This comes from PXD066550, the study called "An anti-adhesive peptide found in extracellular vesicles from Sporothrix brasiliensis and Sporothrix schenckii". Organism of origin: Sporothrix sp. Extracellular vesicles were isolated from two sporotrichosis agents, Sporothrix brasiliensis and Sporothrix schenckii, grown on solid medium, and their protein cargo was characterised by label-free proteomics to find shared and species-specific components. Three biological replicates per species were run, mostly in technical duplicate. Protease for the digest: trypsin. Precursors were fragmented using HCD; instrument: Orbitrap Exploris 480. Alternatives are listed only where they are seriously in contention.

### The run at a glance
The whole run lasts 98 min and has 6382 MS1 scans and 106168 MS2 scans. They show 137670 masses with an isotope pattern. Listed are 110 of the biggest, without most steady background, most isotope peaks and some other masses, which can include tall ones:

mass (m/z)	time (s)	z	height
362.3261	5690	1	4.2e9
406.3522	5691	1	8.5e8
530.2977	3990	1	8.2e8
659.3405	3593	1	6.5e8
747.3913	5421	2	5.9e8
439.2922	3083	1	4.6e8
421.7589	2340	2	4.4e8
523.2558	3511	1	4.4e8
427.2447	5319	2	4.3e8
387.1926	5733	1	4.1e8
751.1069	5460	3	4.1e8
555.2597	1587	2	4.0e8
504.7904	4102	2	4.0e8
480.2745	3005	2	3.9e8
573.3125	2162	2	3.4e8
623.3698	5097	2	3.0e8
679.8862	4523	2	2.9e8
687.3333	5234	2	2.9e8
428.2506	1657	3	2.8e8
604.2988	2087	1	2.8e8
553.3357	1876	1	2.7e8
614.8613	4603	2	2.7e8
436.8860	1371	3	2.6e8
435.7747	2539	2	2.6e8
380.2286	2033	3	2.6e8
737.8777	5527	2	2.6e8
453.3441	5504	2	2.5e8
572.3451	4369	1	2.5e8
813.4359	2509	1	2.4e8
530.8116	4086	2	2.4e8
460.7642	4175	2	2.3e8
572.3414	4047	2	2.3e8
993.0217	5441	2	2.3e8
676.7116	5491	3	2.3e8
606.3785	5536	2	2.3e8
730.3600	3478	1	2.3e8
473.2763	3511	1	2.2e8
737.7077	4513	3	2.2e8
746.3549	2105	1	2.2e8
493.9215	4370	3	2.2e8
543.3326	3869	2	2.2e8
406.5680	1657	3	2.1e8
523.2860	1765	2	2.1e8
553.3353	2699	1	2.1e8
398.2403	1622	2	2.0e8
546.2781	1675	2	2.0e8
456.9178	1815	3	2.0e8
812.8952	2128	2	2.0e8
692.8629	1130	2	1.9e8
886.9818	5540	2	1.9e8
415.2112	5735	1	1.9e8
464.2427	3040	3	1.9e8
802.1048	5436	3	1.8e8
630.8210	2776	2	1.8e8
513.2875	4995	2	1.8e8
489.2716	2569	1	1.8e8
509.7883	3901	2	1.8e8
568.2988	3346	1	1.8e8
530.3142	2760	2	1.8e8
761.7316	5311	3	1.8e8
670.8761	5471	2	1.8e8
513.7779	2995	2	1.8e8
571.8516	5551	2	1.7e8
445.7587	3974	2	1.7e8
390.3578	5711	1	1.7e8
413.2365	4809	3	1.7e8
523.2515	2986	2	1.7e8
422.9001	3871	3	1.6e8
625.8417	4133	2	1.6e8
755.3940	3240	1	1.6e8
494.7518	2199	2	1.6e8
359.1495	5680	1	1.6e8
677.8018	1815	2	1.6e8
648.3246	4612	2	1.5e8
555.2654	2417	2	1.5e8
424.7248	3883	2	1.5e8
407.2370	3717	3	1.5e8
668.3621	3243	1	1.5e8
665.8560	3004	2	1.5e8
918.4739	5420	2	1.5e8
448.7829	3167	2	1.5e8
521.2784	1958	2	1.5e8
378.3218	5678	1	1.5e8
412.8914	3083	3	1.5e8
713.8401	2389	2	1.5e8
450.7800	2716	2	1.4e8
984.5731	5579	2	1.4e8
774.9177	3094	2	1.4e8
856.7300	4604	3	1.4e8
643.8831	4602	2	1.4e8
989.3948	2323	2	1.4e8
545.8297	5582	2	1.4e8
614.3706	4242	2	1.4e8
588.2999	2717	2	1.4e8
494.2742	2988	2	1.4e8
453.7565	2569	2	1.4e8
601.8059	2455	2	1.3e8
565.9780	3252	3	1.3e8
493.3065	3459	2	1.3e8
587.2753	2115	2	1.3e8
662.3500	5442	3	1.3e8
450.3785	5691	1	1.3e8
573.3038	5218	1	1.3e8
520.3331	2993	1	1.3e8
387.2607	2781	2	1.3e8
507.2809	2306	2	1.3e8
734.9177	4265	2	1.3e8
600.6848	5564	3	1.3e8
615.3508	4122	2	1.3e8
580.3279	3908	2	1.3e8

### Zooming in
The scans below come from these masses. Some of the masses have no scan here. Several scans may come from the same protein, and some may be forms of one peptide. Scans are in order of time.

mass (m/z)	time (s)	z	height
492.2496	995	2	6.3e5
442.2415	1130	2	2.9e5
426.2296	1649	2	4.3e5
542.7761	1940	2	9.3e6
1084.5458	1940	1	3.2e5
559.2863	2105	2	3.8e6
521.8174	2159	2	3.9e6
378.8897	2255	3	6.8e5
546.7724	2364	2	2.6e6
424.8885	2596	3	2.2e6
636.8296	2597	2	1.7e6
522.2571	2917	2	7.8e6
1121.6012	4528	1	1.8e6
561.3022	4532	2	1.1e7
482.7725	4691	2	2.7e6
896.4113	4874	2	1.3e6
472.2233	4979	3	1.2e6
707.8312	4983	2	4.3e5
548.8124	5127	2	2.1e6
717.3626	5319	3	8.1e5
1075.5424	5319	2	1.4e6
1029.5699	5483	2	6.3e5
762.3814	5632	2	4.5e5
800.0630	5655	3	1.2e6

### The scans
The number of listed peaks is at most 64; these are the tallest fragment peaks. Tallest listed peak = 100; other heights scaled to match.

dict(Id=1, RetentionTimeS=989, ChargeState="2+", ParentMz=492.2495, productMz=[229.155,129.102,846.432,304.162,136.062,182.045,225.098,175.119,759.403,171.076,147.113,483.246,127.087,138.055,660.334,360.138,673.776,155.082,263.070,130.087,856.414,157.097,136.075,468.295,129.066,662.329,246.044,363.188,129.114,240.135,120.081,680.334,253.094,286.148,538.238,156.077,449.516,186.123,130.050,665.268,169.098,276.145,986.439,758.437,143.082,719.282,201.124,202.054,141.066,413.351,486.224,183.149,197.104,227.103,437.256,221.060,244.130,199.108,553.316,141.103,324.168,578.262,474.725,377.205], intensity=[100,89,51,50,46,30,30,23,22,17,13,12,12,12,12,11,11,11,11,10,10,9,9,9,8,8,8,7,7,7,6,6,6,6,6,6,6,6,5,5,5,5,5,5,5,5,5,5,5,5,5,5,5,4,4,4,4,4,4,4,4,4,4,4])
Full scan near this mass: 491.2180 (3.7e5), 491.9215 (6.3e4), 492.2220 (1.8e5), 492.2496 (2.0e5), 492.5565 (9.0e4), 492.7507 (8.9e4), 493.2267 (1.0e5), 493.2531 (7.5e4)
Assigned peaks: 175.119 -> y1 +R; 304.162 -> y2 +E; 660.334 -> y5 +LQD; 759.403 -> y6 +V; 846.432 -> y7 +S; 225.098 -> b2 +HS; 324.168 -> b3 +V; 437.256 -> b4 +L; 680.334 -> b6 +QD; 286.148 -> y2-H2O; 662.329 -> b6-H2O; 197.104 -> a2; 483.246 -> prec-H2O²⁺; 486.224 -> int LQDE; 129.114 -> immonium R
Call: HSVLQDER
Confidence: 0.99
Close rivals: none found
From: RNA recognition motif-containing protein (NOP4, A0ABP0CL75, Sporothrix eucalyptigena)

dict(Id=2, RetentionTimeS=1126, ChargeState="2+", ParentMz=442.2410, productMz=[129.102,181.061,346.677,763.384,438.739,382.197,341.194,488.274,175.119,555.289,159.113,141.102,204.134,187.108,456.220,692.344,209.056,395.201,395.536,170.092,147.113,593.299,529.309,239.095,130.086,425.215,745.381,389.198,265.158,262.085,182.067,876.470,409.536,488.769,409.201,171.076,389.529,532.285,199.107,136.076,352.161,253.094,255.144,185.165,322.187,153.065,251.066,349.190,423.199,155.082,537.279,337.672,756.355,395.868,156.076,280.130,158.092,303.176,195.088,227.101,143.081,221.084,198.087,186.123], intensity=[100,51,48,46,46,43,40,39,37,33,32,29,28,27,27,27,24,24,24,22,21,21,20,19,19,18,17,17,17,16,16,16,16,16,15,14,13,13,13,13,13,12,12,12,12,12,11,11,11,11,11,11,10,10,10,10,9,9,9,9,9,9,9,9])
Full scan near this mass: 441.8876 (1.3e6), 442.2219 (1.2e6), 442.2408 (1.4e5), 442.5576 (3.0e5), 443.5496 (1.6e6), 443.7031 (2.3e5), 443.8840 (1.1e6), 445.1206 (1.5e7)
Assigned peaks: none made
Call: unassigned

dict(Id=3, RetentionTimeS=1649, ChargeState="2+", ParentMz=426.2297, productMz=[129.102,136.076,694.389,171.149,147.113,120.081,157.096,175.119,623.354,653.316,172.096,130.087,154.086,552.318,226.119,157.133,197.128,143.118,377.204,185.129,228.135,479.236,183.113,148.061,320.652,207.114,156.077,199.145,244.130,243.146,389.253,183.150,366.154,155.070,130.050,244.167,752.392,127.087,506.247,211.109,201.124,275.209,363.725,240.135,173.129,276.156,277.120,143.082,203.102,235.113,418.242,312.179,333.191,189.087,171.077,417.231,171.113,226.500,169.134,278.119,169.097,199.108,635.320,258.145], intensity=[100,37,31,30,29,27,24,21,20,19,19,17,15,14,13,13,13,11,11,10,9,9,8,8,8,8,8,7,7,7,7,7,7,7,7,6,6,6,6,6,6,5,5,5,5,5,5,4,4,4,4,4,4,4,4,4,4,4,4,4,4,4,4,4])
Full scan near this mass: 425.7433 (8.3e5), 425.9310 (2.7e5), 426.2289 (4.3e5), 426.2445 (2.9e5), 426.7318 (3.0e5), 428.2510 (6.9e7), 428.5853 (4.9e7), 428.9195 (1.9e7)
Assigned peaks: 147.113 -> y1 +K; 276.156 -> y2 +E; 377.204 -> y3 +T; 506.247 -> y4 +E; 653.316 -> y5 +F; 752.392 -> y6 +V; 199.145 -> b2 +VV; 129.102 -> y1-H2O; 130.087 -> y1-NH3; 258.145 -> y2-H2O; 171.149 -> a2; 120.081 -> immonium F
Call: VVFETEK
Confidence: 0.99
Close rivals: none found
From: a variant or close relative of RNA recognition motif-containing protein (NOP4, A0ABP0CL75, Sporothrix eucalyptigena)

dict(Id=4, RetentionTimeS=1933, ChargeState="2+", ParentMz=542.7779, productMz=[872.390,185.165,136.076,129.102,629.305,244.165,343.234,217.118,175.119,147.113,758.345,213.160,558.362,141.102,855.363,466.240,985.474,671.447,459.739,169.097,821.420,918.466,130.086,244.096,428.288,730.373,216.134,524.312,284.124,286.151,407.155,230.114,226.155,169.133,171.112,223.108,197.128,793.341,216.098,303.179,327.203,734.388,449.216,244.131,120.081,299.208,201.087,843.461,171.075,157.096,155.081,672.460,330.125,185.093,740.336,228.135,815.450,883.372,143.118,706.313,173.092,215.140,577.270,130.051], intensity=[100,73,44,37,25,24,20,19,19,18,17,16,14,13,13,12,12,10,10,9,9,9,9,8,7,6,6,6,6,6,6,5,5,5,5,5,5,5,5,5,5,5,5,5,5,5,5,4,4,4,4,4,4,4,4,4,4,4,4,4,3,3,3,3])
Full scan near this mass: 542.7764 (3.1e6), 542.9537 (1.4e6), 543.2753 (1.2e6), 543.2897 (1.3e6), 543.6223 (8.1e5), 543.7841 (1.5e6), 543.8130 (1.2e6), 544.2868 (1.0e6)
Assigned peaks: 175.119 -> y1 +R; 303.179 -> y2 +Q; 466.240 -> y3 +Y; 629.305 -> y4 +Y; 758.345 -> y5 +E; 872.390 -> y6 +N; 985.474 -> y7 +I; 213.160 -> b2 +VI; 327.203 -> b3 +N; 286.151 -> y2-NH3; 449.216 -> y3-NH3; 740.336 -> y5-H2O; 855.363 -> y6-NH3; 185.165 -> a2; 299.208 -> a3; 228.135 -> int IN; 407.155 -> int NEY; 136.076 -> immonium Y
Call: VINEYYQR
Confidence: 0.99
Close rivals: none found
From: Vacuolar proton pump subunit B (VMA2, A0ABP0DSP6, Sporothrix epigloea)

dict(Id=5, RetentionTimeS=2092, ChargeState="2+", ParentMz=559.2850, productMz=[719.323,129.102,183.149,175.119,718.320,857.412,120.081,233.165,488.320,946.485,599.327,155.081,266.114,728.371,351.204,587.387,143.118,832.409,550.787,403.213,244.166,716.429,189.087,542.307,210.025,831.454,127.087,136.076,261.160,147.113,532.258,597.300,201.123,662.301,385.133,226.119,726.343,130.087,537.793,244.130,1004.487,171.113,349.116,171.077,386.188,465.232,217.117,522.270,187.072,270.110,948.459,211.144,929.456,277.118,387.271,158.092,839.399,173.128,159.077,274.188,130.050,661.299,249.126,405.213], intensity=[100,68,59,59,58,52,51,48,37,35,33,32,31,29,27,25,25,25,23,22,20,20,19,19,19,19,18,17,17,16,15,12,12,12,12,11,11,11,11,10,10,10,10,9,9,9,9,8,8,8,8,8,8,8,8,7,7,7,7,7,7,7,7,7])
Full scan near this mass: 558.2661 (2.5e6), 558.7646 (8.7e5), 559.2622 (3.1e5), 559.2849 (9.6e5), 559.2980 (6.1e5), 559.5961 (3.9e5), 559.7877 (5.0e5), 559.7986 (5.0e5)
Assigned peaks: 175.119 -> y1 +R; 542.307 -> y5; 599.327 -> y6 +G; 728.371 -> y7 +E; 857.412 -> y8 +E; 1004.487 -> y9 +F; 261.160 -> b2 +LF; 158.092 -> y1-NH3; 839.399 -> y8-H2O; 726.343 -> b7-H2O; 233.165 -> a2; 226.119 -> int GPA; 120.081 -> immonium F
Call: LFEEGPAAQR
Confidence: 0.99
Close rivals: none found
From: RNA recognition motif-containing protein (NOP4, A0ABP0CL75, Sporothrix eucalyptigena)

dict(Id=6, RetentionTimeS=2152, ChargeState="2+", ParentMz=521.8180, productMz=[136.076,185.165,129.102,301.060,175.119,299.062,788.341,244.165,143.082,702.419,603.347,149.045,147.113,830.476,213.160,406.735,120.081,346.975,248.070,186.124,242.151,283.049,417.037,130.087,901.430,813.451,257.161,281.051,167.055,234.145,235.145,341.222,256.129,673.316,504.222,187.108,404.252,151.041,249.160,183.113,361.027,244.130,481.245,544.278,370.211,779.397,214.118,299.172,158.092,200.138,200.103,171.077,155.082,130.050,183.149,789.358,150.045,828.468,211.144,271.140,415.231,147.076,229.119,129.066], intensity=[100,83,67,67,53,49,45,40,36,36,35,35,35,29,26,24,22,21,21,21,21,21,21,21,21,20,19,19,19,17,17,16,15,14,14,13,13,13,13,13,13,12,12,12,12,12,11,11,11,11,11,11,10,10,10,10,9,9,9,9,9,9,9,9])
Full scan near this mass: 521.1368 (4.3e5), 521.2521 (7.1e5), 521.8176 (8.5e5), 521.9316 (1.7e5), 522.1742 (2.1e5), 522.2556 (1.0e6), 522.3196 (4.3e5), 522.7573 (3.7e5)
Assigned peaks: 147.113 -> y1 +K; 234.145 -> y2 +S; 404.252 -> y4 +AV; 603.347 -> y6 +AQ; 702.419 -> y7 +V; 830.476 -> y8 +Q; 213.160 -> b2 +VL; 341.222 -> b3 +Q; 129.102 -> y1-H2O; 130.087 -> y1-NH3; 813.451 -> y8-NH3; 406.735 -> y8-H2O²⁺; 185.165 -> a2; 271.140 -> int AQA; 299.172 -> int QVA; 370.211 -> int VAQA
Call: VLQVAQAVSK
Confidence: 0.99
Close rivals: none found
From: RNA recognition motif-containing protein (NOP4, A0ABP0CL75, Sporothrix eucalyptigena)

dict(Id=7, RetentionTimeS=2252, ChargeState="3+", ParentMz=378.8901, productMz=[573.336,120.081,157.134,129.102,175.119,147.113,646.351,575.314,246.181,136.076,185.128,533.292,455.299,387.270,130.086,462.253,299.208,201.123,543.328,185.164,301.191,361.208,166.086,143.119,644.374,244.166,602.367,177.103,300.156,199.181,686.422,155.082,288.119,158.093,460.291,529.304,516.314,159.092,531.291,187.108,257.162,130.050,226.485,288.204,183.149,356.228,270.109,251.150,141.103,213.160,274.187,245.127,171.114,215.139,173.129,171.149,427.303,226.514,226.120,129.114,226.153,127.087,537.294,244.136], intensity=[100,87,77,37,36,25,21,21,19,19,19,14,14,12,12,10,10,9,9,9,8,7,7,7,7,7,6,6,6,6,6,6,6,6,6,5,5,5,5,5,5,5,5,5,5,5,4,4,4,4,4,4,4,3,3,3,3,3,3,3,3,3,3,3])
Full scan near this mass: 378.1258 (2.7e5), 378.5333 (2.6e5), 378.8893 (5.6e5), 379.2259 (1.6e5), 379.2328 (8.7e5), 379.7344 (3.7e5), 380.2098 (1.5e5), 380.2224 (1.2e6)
Assigned peaks: 147.113 -> y1 +K; 246.181 -> y2 +V; 361.208 -> y3 +D; 462.253 -> y4 +T; 533.292 -> y5 +A; 299.208 -> b3 +KAV; 455.299 -> b5 +VG; 602.367 -> b6 +F; 129.102 -> y1-H2O; 130.086 -> y1-NH3; 141.103 -> b3-H2O²⁺; 427.303 -> a5; 270.109 -> int ATD-H2O; 288.119 -> int ATD; 120.081 -> immonium F
Call: KAVVGFATDVK
Confidence: 0.99
Close rivals: none found
From: RNA recognition motif-containing protein (NOP4, A0ABP0CL75, Sporothrix eucalyptigena)

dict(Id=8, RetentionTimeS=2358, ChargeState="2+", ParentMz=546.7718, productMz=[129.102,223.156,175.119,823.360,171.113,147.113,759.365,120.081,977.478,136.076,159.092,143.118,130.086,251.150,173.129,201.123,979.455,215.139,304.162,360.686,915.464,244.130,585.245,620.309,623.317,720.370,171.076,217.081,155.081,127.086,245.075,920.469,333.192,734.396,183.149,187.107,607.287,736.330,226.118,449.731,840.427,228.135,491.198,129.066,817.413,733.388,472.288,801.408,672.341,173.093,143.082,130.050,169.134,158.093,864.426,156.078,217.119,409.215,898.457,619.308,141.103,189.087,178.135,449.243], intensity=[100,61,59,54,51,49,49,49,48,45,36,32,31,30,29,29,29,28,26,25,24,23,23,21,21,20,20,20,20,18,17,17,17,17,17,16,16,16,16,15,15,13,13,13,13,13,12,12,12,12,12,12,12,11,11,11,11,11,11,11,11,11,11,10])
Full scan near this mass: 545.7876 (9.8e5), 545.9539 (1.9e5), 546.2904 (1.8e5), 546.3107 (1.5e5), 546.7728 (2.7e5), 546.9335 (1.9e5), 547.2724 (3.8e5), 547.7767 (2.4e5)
Assigned peaks: 175.119 -> y1 +R; 607.287 -> y5; 736.330 -> y6 +E; 823.360 -> y7 +S; 979.455 -> y9 +GV; 171.113 -> b2 +LG; 158.093 -> y1-NH3; 759.365 -> y7-CH4SO; 143.118 -> a2
Call: LGVSEDM[+15.9949]LGR
Confidence: 0.99
Close rivals: none found
From: Vacuolar proton pump subunit B (VMA2, A0ABP0DSP6, Sporothrix epigloea)

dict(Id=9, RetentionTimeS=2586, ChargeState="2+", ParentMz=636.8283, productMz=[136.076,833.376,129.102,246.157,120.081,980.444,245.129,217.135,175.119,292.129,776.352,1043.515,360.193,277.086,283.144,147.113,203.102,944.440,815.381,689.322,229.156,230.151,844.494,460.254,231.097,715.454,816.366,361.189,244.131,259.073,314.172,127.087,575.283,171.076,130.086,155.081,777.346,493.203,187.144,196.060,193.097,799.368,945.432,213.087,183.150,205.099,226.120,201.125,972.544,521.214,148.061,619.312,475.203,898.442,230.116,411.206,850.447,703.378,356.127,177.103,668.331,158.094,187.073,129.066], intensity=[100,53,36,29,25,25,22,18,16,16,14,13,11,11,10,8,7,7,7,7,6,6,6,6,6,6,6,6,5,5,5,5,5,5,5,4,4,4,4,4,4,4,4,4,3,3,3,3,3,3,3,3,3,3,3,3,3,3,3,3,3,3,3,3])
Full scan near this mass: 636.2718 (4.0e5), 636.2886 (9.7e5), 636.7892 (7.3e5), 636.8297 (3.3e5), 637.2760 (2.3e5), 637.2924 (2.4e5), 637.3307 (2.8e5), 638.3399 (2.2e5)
Assigned peaks: 147.113 -> y1 +K; 668.331 -> y6; 815.381 -> y7 +F; 944.440 -> y8 +E; 1043.515 -> y9 +V; 230.151 -> b2 +TK; 129.102 -> y1-H2O; 130.086 -> y1-NH3; 120.081 -> immonium F
Call: TKVEFTGESFK
Confidence: 0.90
Close rivals: none found
From: Vacuolar proton pump subunit B (VMA2, A0ABP0DSP6, Sporothrix epigloea)
Another precursor seems to contribute: AGYFGSNDVDAR (2+, m/z 636.29): 129.066 -> b2; 175.119 -> y1; 246.157 -> y2; 292.129 -> b3; 460.254 -> y4; 575.283 -> y5; 689.322 -> y6; 776.352 -> y7; 833.376 -> y8; 980.444 -> y9

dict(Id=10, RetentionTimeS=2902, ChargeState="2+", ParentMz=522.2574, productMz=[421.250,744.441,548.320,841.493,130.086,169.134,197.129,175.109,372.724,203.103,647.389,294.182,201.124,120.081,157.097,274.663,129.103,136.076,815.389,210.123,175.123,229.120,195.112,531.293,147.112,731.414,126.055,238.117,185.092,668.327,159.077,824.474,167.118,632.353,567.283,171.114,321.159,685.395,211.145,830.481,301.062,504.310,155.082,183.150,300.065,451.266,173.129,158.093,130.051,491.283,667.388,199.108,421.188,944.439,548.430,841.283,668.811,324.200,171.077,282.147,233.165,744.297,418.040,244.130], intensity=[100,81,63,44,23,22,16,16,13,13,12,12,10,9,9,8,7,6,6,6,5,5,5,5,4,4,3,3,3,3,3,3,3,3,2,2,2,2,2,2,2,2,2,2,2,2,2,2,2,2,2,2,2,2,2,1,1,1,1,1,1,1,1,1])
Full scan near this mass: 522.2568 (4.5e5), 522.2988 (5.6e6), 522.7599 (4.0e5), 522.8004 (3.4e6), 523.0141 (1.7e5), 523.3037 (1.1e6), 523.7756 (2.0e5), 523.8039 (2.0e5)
Compared with scan 9, this peptide measures about 229.14 Da lighter. Recurring here: scan 9's y1, y6, y7 and y8.
Assigned peaks: 147.112 -> y1 +K; 294.182 -> y2 +F; 567.283 -> y5 +GES; 668.327 -> y6 +T; 815.389 -> y7 +F; 944.439 -> y8 +E; 229.120 -> b2 +VE; 129.103 -> y1-H2O; 130.086 -> y1-NH3; 201.124 -> a2; 120.081 -> immonium F
Call: VEFTGESFK
Confidence: 0.90
Close rivals: none found
From: Vacuolar proton pump subunit B (VMA2, A0ABP0DSP6, Sporothrix epigloea)

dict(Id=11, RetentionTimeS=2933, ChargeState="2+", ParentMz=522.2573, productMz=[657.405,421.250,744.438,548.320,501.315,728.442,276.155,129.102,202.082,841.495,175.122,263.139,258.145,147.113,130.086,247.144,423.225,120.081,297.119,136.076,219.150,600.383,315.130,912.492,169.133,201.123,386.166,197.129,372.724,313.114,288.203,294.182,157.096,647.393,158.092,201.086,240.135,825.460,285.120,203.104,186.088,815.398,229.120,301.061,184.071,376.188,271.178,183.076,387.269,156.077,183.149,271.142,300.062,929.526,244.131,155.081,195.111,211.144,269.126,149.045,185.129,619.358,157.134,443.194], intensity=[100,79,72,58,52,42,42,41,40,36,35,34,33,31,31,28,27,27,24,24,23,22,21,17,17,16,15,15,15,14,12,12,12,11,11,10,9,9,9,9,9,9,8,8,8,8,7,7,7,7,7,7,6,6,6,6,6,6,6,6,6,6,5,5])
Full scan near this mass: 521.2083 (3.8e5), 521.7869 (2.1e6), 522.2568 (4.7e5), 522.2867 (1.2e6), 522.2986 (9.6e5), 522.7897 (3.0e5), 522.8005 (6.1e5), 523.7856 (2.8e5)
The same precursor as scan 10. Shared peaks include that scan's b2, y1, y2 and y7.
Assigned peaks: 147.113 -> y1 +K; 294.182 -> y2 +F; 815.398 -> y7; 229.120 -> b2 +VE; 376.188 -> b3 +F; 129.102 -> y1-H2O; 130.086 -> y1-NH3; 201.123 -> a2; 120.081 -> immonium F
Call: VEFTGESFK
Confidence: 0.90
Close rivals: none found
From: Vacuolar proton pump subunit B (VMA2, A0ABP0DSP6, Sporothrix epigloea)

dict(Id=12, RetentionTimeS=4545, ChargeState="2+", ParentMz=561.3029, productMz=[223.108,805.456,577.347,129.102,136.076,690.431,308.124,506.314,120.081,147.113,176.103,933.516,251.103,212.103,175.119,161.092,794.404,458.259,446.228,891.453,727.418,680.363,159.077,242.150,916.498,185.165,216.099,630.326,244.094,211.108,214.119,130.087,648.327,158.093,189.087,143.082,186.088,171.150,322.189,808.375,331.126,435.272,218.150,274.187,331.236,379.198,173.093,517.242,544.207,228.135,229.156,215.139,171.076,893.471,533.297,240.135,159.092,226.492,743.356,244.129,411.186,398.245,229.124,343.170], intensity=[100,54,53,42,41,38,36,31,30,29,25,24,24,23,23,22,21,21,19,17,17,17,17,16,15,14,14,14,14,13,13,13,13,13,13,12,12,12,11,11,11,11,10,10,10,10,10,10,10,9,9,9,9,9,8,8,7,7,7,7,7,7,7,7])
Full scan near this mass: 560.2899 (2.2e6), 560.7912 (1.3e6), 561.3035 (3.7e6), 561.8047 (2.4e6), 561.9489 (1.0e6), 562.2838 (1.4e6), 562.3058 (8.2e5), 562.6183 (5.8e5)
Assigned peaks: 175.119 -> y1 +R; 322.189 -> y2 +F; 435.272 -> y3 +L; 506.314 -> y4 +A; 577.347 -> y5 +A; 690.431 -> y6 +L; 805.456 -> y7 +D; 933.516 -> y8 +Q; 189.087 -> b2 +TS; 158.093 -> y1-NH3; 916.498 -> y8-NH3; 458.259 -> y8-H2O²⁺; 171.076 -> b2-H2O; 161.092 -> a2; 331.126 -> int SQD; 120.081 -> immonium F
Call: TSQDLAALFR
Confidence: 0.99
Close rivals: none found
From: RNA recognition motif-containing protein (NOP4, A0ABP0CL75, Sporothrix eucalyptigena)

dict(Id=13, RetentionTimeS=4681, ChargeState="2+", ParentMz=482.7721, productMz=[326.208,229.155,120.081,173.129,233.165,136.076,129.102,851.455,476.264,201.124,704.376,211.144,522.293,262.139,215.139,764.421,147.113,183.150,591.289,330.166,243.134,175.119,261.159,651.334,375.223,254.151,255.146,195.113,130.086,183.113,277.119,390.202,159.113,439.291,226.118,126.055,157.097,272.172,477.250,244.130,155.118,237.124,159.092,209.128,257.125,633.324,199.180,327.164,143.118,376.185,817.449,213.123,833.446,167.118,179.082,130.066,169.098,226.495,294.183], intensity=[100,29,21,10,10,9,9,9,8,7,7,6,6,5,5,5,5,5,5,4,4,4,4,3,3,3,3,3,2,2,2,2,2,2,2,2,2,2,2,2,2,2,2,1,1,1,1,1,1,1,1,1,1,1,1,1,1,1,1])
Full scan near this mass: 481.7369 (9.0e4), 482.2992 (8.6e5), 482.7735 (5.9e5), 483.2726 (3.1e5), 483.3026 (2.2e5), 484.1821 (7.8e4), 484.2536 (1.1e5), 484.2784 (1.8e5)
Assigned peaks: 147.113 -> y1 +K; 262.139 -> y2 +D; 375.223 -> y3 +L; 522.293 -> y4 +F; 651.334 -> y5 +E; 764.421 -> y6 +L; 851.455 -> y7 +S; 201.124 -> b2 +LS; 129.102 -> y1-H2O; 130.086 -> y1-NH3; 244.130 -> y2-H2O; 633.324 -> y5-H2O; 833.446 -> y7-H2O; 183.113 -> b2-H2O; 173.129 -> a2; 330.166 -> int SLE; 376.185 -> int FLD; 390.202 -> int LEF; 120.081 -> immonium F
Call: LSLEFLDK
Confidence: 0.99
Close rivals: none found
From: Vacuolar proton pump subunit B (VMA2, A0ABP0DSP6, Sporothrix epigloea)

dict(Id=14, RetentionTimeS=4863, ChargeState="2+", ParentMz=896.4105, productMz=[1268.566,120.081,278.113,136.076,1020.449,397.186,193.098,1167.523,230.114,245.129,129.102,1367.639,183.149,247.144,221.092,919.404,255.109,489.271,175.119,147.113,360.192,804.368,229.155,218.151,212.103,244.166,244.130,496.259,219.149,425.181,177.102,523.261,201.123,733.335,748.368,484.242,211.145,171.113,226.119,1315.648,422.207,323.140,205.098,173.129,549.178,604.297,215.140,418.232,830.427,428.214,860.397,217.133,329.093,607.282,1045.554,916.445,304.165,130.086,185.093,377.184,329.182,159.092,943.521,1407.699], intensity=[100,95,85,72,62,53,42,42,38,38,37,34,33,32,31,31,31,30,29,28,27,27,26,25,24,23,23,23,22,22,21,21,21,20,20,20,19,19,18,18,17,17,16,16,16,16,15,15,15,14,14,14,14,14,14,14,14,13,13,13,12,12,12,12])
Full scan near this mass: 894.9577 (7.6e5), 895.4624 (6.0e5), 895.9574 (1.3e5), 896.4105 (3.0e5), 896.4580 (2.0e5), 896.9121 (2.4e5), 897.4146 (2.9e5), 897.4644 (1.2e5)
Assigned peaks: 147.113 -> y1 +K; 218.151 -> y2 +A; 418.232 -> y4 +AE; 489.271 -> y5 +A; 604.297 -> y6 +D; 733.335 -> y7 +E; 804.368 -> y8 +A; 919.404 -> y9 +D; 1020.449 -> y10 +T; 1167.523 -> y11 +F; 1268.566 -> y12 +T; 1367.639 -> y13 +V; 221.092 -> b2 +GY; 278.113 -> b3 +G; 425.181 -> b4 +F; 129.102 -> y1-H2O; 130.086 -> y1-NH3; 201.123 -> y2-NH3; 329.182 -> y3-H2O; 607.282 -> b6-H2O; 193.098 -> a2; 397.186 -> a4; 177.102 -> int GF-CO; 205.098 -> int GF; 219.149 -> int FV-CO; 247.144 -> int FV; 304.165 -> int GFV; 120.081 -> immonium F; 136.076 -> immonium Y
Call: GYGFVTFTDAEDAAEAK
Confidence: 0.99
Close rivals: none found
From: RNA recognition motif-containing protein (NOP4, A0ABP0CL75, Sporothrix eucalyptigena)

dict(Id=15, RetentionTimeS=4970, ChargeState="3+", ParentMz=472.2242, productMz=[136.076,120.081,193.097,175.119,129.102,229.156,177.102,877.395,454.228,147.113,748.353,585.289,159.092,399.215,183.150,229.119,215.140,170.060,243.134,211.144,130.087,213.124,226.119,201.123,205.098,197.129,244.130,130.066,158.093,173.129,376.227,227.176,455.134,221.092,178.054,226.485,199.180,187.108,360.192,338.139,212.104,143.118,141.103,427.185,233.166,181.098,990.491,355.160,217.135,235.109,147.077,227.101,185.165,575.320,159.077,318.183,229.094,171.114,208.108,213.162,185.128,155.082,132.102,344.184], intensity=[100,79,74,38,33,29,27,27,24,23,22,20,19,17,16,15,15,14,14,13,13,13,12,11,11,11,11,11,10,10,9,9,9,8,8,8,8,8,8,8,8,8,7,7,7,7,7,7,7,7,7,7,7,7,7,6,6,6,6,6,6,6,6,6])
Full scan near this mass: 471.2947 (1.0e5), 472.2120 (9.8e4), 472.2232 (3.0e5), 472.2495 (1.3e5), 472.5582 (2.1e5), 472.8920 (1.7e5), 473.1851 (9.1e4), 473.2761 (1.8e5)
Assigned peaks: 175.119 -> y1 +R; 399.215 -> y3 +SH; 585.289 -> y4 +W; 748.353 -> y5 +Y; 877.395 -> y6 +E; 990.491 -> y7 +I; 221.092 -> b2 +GY; 158.093 -> y1-NH3; 193.097 -> a2; 177.102 -> int GF-CO; 205.098 -> int GF; 215.140 -> int IE-CO; 243.134 -> int IE; 318.183 -> int GFI; 120.081 -> immonium F; 136.076 -> immonium Y; 159.092 -> immonium W
Call: GYGFIEYWSHR
Confidence: 0.99
Close rivals: none found
From: RNA recognition motif-containing protein (NOP4, A0ABP0CL75, Sporothrix eucalyptigena)

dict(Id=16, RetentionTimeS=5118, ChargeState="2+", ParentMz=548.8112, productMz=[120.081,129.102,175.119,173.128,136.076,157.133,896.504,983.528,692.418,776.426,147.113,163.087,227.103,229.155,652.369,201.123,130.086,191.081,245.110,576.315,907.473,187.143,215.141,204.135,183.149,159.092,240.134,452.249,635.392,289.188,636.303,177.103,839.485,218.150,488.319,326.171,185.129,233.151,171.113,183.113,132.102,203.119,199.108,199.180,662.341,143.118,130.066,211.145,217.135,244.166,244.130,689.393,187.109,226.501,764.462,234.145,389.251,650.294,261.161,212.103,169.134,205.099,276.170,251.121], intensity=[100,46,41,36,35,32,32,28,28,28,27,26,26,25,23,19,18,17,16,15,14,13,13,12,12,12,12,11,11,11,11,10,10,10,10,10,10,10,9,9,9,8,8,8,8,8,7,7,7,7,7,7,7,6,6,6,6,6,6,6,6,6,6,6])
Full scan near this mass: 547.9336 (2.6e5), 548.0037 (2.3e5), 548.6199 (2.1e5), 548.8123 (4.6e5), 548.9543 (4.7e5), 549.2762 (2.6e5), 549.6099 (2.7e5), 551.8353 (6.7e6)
Assigned peaks: 175.119 -> y1 +R; 389.251 -> y3 +TL; 488.319 -> y4 +V; 635.392 -> y5 +F; 692.418 -> y6 +G; 839.485 -> y7 +F; 896.504 -> y8 +G; 983.528 -> y9 +S; 201.123 -> b2 +LS; 183.113 -> b2-H2O; 240.134 -> b3-H2O; 173.128 -> a2; 120.081 -> immonium F
Call: LSGFGFVTLR
Confidence: 0.99
Close rivals: none found
From: RNA recognition motif-containing protein (NOP4, A0ABP0CL75, Sporothrix eucalyptigena)

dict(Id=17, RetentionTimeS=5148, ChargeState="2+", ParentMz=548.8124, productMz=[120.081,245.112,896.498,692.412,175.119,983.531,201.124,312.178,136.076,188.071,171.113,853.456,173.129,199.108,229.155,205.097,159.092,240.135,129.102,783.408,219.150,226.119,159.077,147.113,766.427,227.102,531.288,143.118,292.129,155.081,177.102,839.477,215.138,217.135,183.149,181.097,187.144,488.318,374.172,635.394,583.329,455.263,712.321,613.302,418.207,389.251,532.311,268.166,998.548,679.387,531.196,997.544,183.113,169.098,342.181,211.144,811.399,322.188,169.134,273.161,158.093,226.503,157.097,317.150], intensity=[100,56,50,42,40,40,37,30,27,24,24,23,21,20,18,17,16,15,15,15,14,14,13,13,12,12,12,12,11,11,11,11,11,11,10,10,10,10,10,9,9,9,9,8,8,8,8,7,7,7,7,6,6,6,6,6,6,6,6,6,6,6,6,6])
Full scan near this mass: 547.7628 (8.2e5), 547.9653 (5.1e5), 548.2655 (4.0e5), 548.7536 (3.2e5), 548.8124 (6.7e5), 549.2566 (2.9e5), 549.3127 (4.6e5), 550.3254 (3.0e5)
Same precursor as scan 16. Recurring here: scan 16's b2, y1, y3, y4, y6, y7, y8 and y9.
Assigned peaks: 175.119 -> y1 +R; 389.251 -> y3 +TL; 488.318 -> y4 +V; 692.412 -> y6 +GF; 839.477 -> y7 +F; 896.498 -> y8 +G; 983.531 -> y9 +S; 201.124 -> b2 +LS; 158.093 -> y1-NH3; 183.113 -> b2-H2O; 240.135 -> b3-H2O; 173.129 -> a2; 292.129 -> int SGF; 120.081 -> immonium F
Call: LSGFGFVTLR
Confidence: 0.99
Close rivals: none found
From: RNA recognition motif-containing protein (NOP4, A0ABP0CL75, Sporothrix eucalyptigena)

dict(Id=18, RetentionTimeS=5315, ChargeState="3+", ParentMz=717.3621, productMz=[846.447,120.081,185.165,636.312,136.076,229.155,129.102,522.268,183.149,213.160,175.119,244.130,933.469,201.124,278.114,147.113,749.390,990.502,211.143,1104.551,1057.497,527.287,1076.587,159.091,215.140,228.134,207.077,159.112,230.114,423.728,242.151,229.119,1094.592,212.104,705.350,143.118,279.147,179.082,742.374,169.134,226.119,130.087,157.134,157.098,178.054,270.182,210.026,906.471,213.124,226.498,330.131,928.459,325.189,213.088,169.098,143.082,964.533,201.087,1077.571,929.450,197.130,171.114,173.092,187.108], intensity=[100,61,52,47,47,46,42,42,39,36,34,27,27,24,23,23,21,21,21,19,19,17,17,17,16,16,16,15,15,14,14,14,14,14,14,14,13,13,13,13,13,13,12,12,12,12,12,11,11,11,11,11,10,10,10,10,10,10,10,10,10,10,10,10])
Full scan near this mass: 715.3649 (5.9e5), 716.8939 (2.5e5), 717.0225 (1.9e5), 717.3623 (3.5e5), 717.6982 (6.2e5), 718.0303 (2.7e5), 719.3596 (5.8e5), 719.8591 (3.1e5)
Assigned peaks: 175.119 -> y1 +R; 522.268 -> y4 +PYS; 636.312 -> y5 +N; 749.390 -> y6 +I; 846.447 -> y7 +P; 423.728 -> y7²⁺; 990.502 -> y9 +GS; 1104.551 -> y10 +N; 213.160 -> b2 +VL; 705.350 -> b6; 185.165 -> a2; 325.189 -> int PIN; 330.131 -> int AEE; 136.076 -> immonium Y
Call: VLAEEYLDINGSPINPYSR
Confidence: 0.99
Close rivals: none found
From: Vacuolar proton pump subunit B (VMA2, A0ABP0DSP6, Sporothrix epigloea)

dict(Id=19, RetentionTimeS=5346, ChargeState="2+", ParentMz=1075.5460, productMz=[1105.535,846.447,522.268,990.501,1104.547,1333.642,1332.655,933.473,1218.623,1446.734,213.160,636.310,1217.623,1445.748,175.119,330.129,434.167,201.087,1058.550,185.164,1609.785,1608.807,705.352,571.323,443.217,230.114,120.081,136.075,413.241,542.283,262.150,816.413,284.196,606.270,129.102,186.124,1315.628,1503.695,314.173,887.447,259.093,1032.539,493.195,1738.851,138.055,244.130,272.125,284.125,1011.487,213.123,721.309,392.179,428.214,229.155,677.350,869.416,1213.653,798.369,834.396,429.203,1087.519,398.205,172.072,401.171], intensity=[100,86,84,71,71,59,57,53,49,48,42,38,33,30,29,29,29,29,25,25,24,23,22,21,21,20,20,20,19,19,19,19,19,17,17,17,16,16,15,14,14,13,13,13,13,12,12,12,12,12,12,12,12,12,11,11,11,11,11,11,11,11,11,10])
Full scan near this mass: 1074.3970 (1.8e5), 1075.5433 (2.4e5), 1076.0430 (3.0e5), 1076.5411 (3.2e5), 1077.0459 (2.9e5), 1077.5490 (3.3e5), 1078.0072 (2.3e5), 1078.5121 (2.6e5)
The same neutral mass as scan 18, in a different charge state. Recurring here: that scan's b2, b6, y1, y4, y5, y7, y9 and y10.
Assigned peaks: 175.119 -> y1 +R; 262.150 -> y2 +S; 522.268 -> y4 +PY; 636.310 -> y5 +N; 846.447 -> y7 +PI; 990.501 -> y9 +GS; 1104.547 -> y10 +N; 1332.655 -> y12 +DI; 1445.748 -> y13 +L; 1608.807 -> y14 +Y; 869.416 -> y15²⁺ +E; 213.160 -> b2 +VL; 284.196 -> b3 +A; 413.241 -> b4 +E; 542.283 -> b5 +E; 705.352 -> b6 +Y; 1217.623 -> b11; 1087.519 -> y10-NH3; 1315.628 -> y12-NH3; 185.164 -> a2; 677.350 -> a6; 172.072 -> int NG; 201.087 -> int AE; 259.093 -> int EE; 314.173 -> int LAE; 330.129 -> int AEE; 443.217 -> int LAEE; 493.195 -> int AEEY; 136.075 -> immonium Y; 1218.623 -> b11 isotope
Call: VLAEEYLDINGSPINPYSR
Confidence: 0.99
Close rivals: none found
From: Vacuolar proton pump subunit B (VMA2, A0ABP0DSP6, Sporothrix epigloea)

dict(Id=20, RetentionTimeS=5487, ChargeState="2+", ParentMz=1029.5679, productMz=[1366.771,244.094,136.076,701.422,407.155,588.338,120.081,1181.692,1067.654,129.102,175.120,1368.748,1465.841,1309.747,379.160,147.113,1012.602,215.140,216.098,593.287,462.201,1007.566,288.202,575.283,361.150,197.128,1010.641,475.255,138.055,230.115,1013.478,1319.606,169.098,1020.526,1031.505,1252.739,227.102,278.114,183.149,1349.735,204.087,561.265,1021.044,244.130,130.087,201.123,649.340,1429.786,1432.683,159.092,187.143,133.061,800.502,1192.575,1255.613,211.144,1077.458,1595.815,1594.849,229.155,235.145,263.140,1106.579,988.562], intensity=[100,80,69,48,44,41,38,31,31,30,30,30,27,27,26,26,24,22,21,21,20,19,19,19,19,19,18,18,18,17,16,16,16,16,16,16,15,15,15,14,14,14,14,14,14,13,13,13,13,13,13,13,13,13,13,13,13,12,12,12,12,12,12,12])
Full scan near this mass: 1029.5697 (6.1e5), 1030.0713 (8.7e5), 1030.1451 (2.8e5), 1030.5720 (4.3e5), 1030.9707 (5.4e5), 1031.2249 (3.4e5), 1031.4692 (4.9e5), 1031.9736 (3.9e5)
Assigned peaks: 147.113 -> y1 +K; 475.255 -> y4 +DNV; 588.338 -> y5 +L; 701.422 -> y6 +I; 800.502 -> y7 +V; 1010.641 -> y9 +PL; 1067.654 -> y10 +G; 1181.692 -> y11 +N; 1252.739 -> y12 +A; 1309.747 -> y13 +G; 1366.771 -> y14 +G; 1465.841 -> y15 +V; 215.140 -> b2 +IT; 593.287 -> b5 +YNT; 129.102 -> y1-H2O; 130.087 -> y1-NH3; 229.155 -> y2-NH3; 1349.735 -> y14-NH3; 197.128 -> b2-H2O; 575.283 -> b5-H2O; 187.143 -> a2; 1021.044 -> prec-NH3²⁺; 183.149 -> int PL-CO; 201.123 -> int TV; 211.144 -> int PL; 216.098 -> int NT; 278.114 -> int YN; 361.150 -> int TYN-H2O; 379.160 -> int TYN; 136.076 -> immonium Y
Call: ITYNTVGGANGPLVILDNVK
Confidence: 0.99
Close rivals: none found
From: Vacuolar proton pump subunit B (VMA2, A0ABP0DSP6, Sporothrix epigloea)

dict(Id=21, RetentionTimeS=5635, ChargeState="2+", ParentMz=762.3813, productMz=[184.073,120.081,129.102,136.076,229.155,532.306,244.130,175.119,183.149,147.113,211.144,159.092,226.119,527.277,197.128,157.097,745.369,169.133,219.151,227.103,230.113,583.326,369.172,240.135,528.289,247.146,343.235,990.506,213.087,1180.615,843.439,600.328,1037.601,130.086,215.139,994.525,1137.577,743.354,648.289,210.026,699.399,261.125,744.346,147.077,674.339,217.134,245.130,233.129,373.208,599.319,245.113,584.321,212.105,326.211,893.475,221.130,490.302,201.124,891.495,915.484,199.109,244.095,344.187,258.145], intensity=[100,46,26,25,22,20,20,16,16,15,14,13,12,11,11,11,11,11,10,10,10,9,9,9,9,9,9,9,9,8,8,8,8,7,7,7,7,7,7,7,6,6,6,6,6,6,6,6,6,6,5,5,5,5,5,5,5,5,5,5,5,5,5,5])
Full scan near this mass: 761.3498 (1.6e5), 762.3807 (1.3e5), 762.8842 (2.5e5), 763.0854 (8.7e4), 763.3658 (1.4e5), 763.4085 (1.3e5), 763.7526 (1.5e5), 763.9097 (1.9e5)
Assigned peaks: 147.113 -> y1 +K; 343.235 -> y3 +PV; 490.302 -> y4 +F; 843.439 -> y7 +SEH; 990.506 -> y8 +F; 1137.577 -> y9 +F; 157.097 -> b1 +[+43.0058]-L; 258.145 -> b2 +T; 130.086 -> y1-NH3; 229.155 -> y2-NH3; 326.211 -> y3-NH3; 240.135 -> b2-H2O; 129.102 -> a1; 120.081 -> immonium F
Call: [+43.0058]-LTEFFSEHFPVK
Confidence: 0.85
Close rivals: none found
From: RNA recognition motif-containing protein (NOP4, A0ABP0CL75, Sporothrix eucalyptigena)

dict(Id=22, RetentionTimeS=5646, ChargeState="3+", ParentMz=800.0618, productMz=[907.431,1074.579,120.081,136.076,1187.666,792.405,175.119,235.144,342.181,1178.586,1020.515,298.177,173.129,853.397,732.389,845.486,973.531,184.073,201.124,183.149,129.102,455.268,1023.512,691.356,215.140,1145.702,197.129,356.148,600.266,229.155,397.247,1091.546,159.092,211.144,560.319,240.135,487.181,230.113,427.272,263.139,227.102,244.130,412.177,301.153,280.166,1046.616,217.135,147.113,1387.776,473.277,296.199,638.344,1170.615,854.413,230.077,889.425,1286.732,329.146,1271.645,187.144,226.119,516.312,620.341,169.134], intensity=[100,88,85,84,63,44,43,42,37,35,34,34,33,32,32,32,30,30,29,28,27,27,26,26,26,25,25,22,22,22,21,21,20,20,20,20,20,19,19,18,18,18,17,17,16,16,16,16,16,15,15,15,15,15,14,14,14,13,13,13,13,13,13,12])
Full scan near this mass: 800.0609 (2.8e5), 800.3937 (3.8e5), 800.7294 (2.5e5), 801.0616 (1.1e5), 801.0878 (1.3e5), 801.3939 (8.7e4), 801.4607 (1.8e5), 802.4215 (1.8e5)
Assigned peaks: 175.119 -> y1 +R; 560.319 -> y5; 691.356 -> y6 +M; 792.405 -> y7 +T; 907.431 -> y8 +D; 1020.515 -> y9 +I; 1091.546 -> y10 +A; 1178.586 -> y11 +S; 263.139 -> b2 +VY; 889.425 -> y8-H2O; 342.181 -> b3-H2O; 600.266 -> b5-H2O; 235.144 -> a2; 356.148 -> int PEE; 136.076 -> immonium Y
Call: VYPEEMISTGISAIDTMNSIAR
Confidence: 0.90
Close rivals: none found
From: Vacuolar proton pump subunit B (VMA2, A0ABP0DSP6, Sporothrix epigloea)

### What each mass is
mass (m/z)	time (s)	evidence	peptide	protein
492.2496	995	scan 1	HSVLQDER	NOP4
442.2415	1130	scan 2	unassigned	-
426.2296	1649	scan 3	VVFETEK	a variant or close relative of NOP4
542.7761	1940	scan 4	VINEYYQR	VMA2
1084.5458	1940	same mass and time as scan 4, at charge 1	VINEYYQR	VMA2
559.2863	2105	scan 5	LFEEGPAAQR	NOP4
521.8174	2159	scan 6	VLQVAQAVSK	NOP4
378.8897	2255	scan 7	KAVVGFATDVK	NOP4
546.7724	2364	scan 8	LGVSEDM[+15.9949]LGR	VMA2
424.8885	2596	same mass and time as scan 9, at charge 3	TKVEFTGESFK	VMA2
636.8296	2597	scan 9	TKVEFTGESFK	VMA2
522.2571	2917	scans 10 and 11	VEFTGESFK	VMA2
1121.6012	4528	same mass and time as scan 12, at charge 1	TSQDLAALFR	NOP4
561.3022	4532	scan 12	TSQDLAALFR	NOP4
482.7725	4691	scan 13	LSLEFLDK	VMA2
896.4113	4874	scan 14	GYGFVTFTDAEDAAEAK	NOP4
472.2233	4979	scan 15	GYGFIEYWSHR	NOP4
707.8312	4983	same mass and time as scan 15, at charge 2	GYGFIEYWSHR	NOP4
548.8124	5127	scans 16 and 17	LSGFGFVTLR	NOP4
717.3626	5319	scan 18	VLAEEYLDINGSPINPYSR	VMA2
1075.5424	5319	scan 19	VLAEEYLDINGSPINPYSR	VMA2
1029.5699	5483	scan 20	ITYNTVGGANGPLVILDNVK	VMA2
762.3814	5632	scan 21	[+43.0058]-LTEFFSEHFPVK	NOP4
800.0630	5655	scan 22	VYPEEMISTGISAIDTMNSIAR	VMA2

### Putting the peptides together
- Scans 1, 3, 5, 6, 7, 12, 14, 15, 16, 17 and 21: 10 peptides of RNA recognition motif-containing protein (NOP4, A0ABP0CL75, Sporothrix eucalyptigena) or of its close relatives.
- Scans 4, 8, 9, 10, 11, 13, 18, 19, 20 and 22: 8 peptides of Vacuolar proton pump subunit B (VMA2, A0ABP0DSP6, Sporothrix epigloea). These scans cover residues 16-35, 81-101, 116-156, 425-432 and 474-481 of its 510 residues.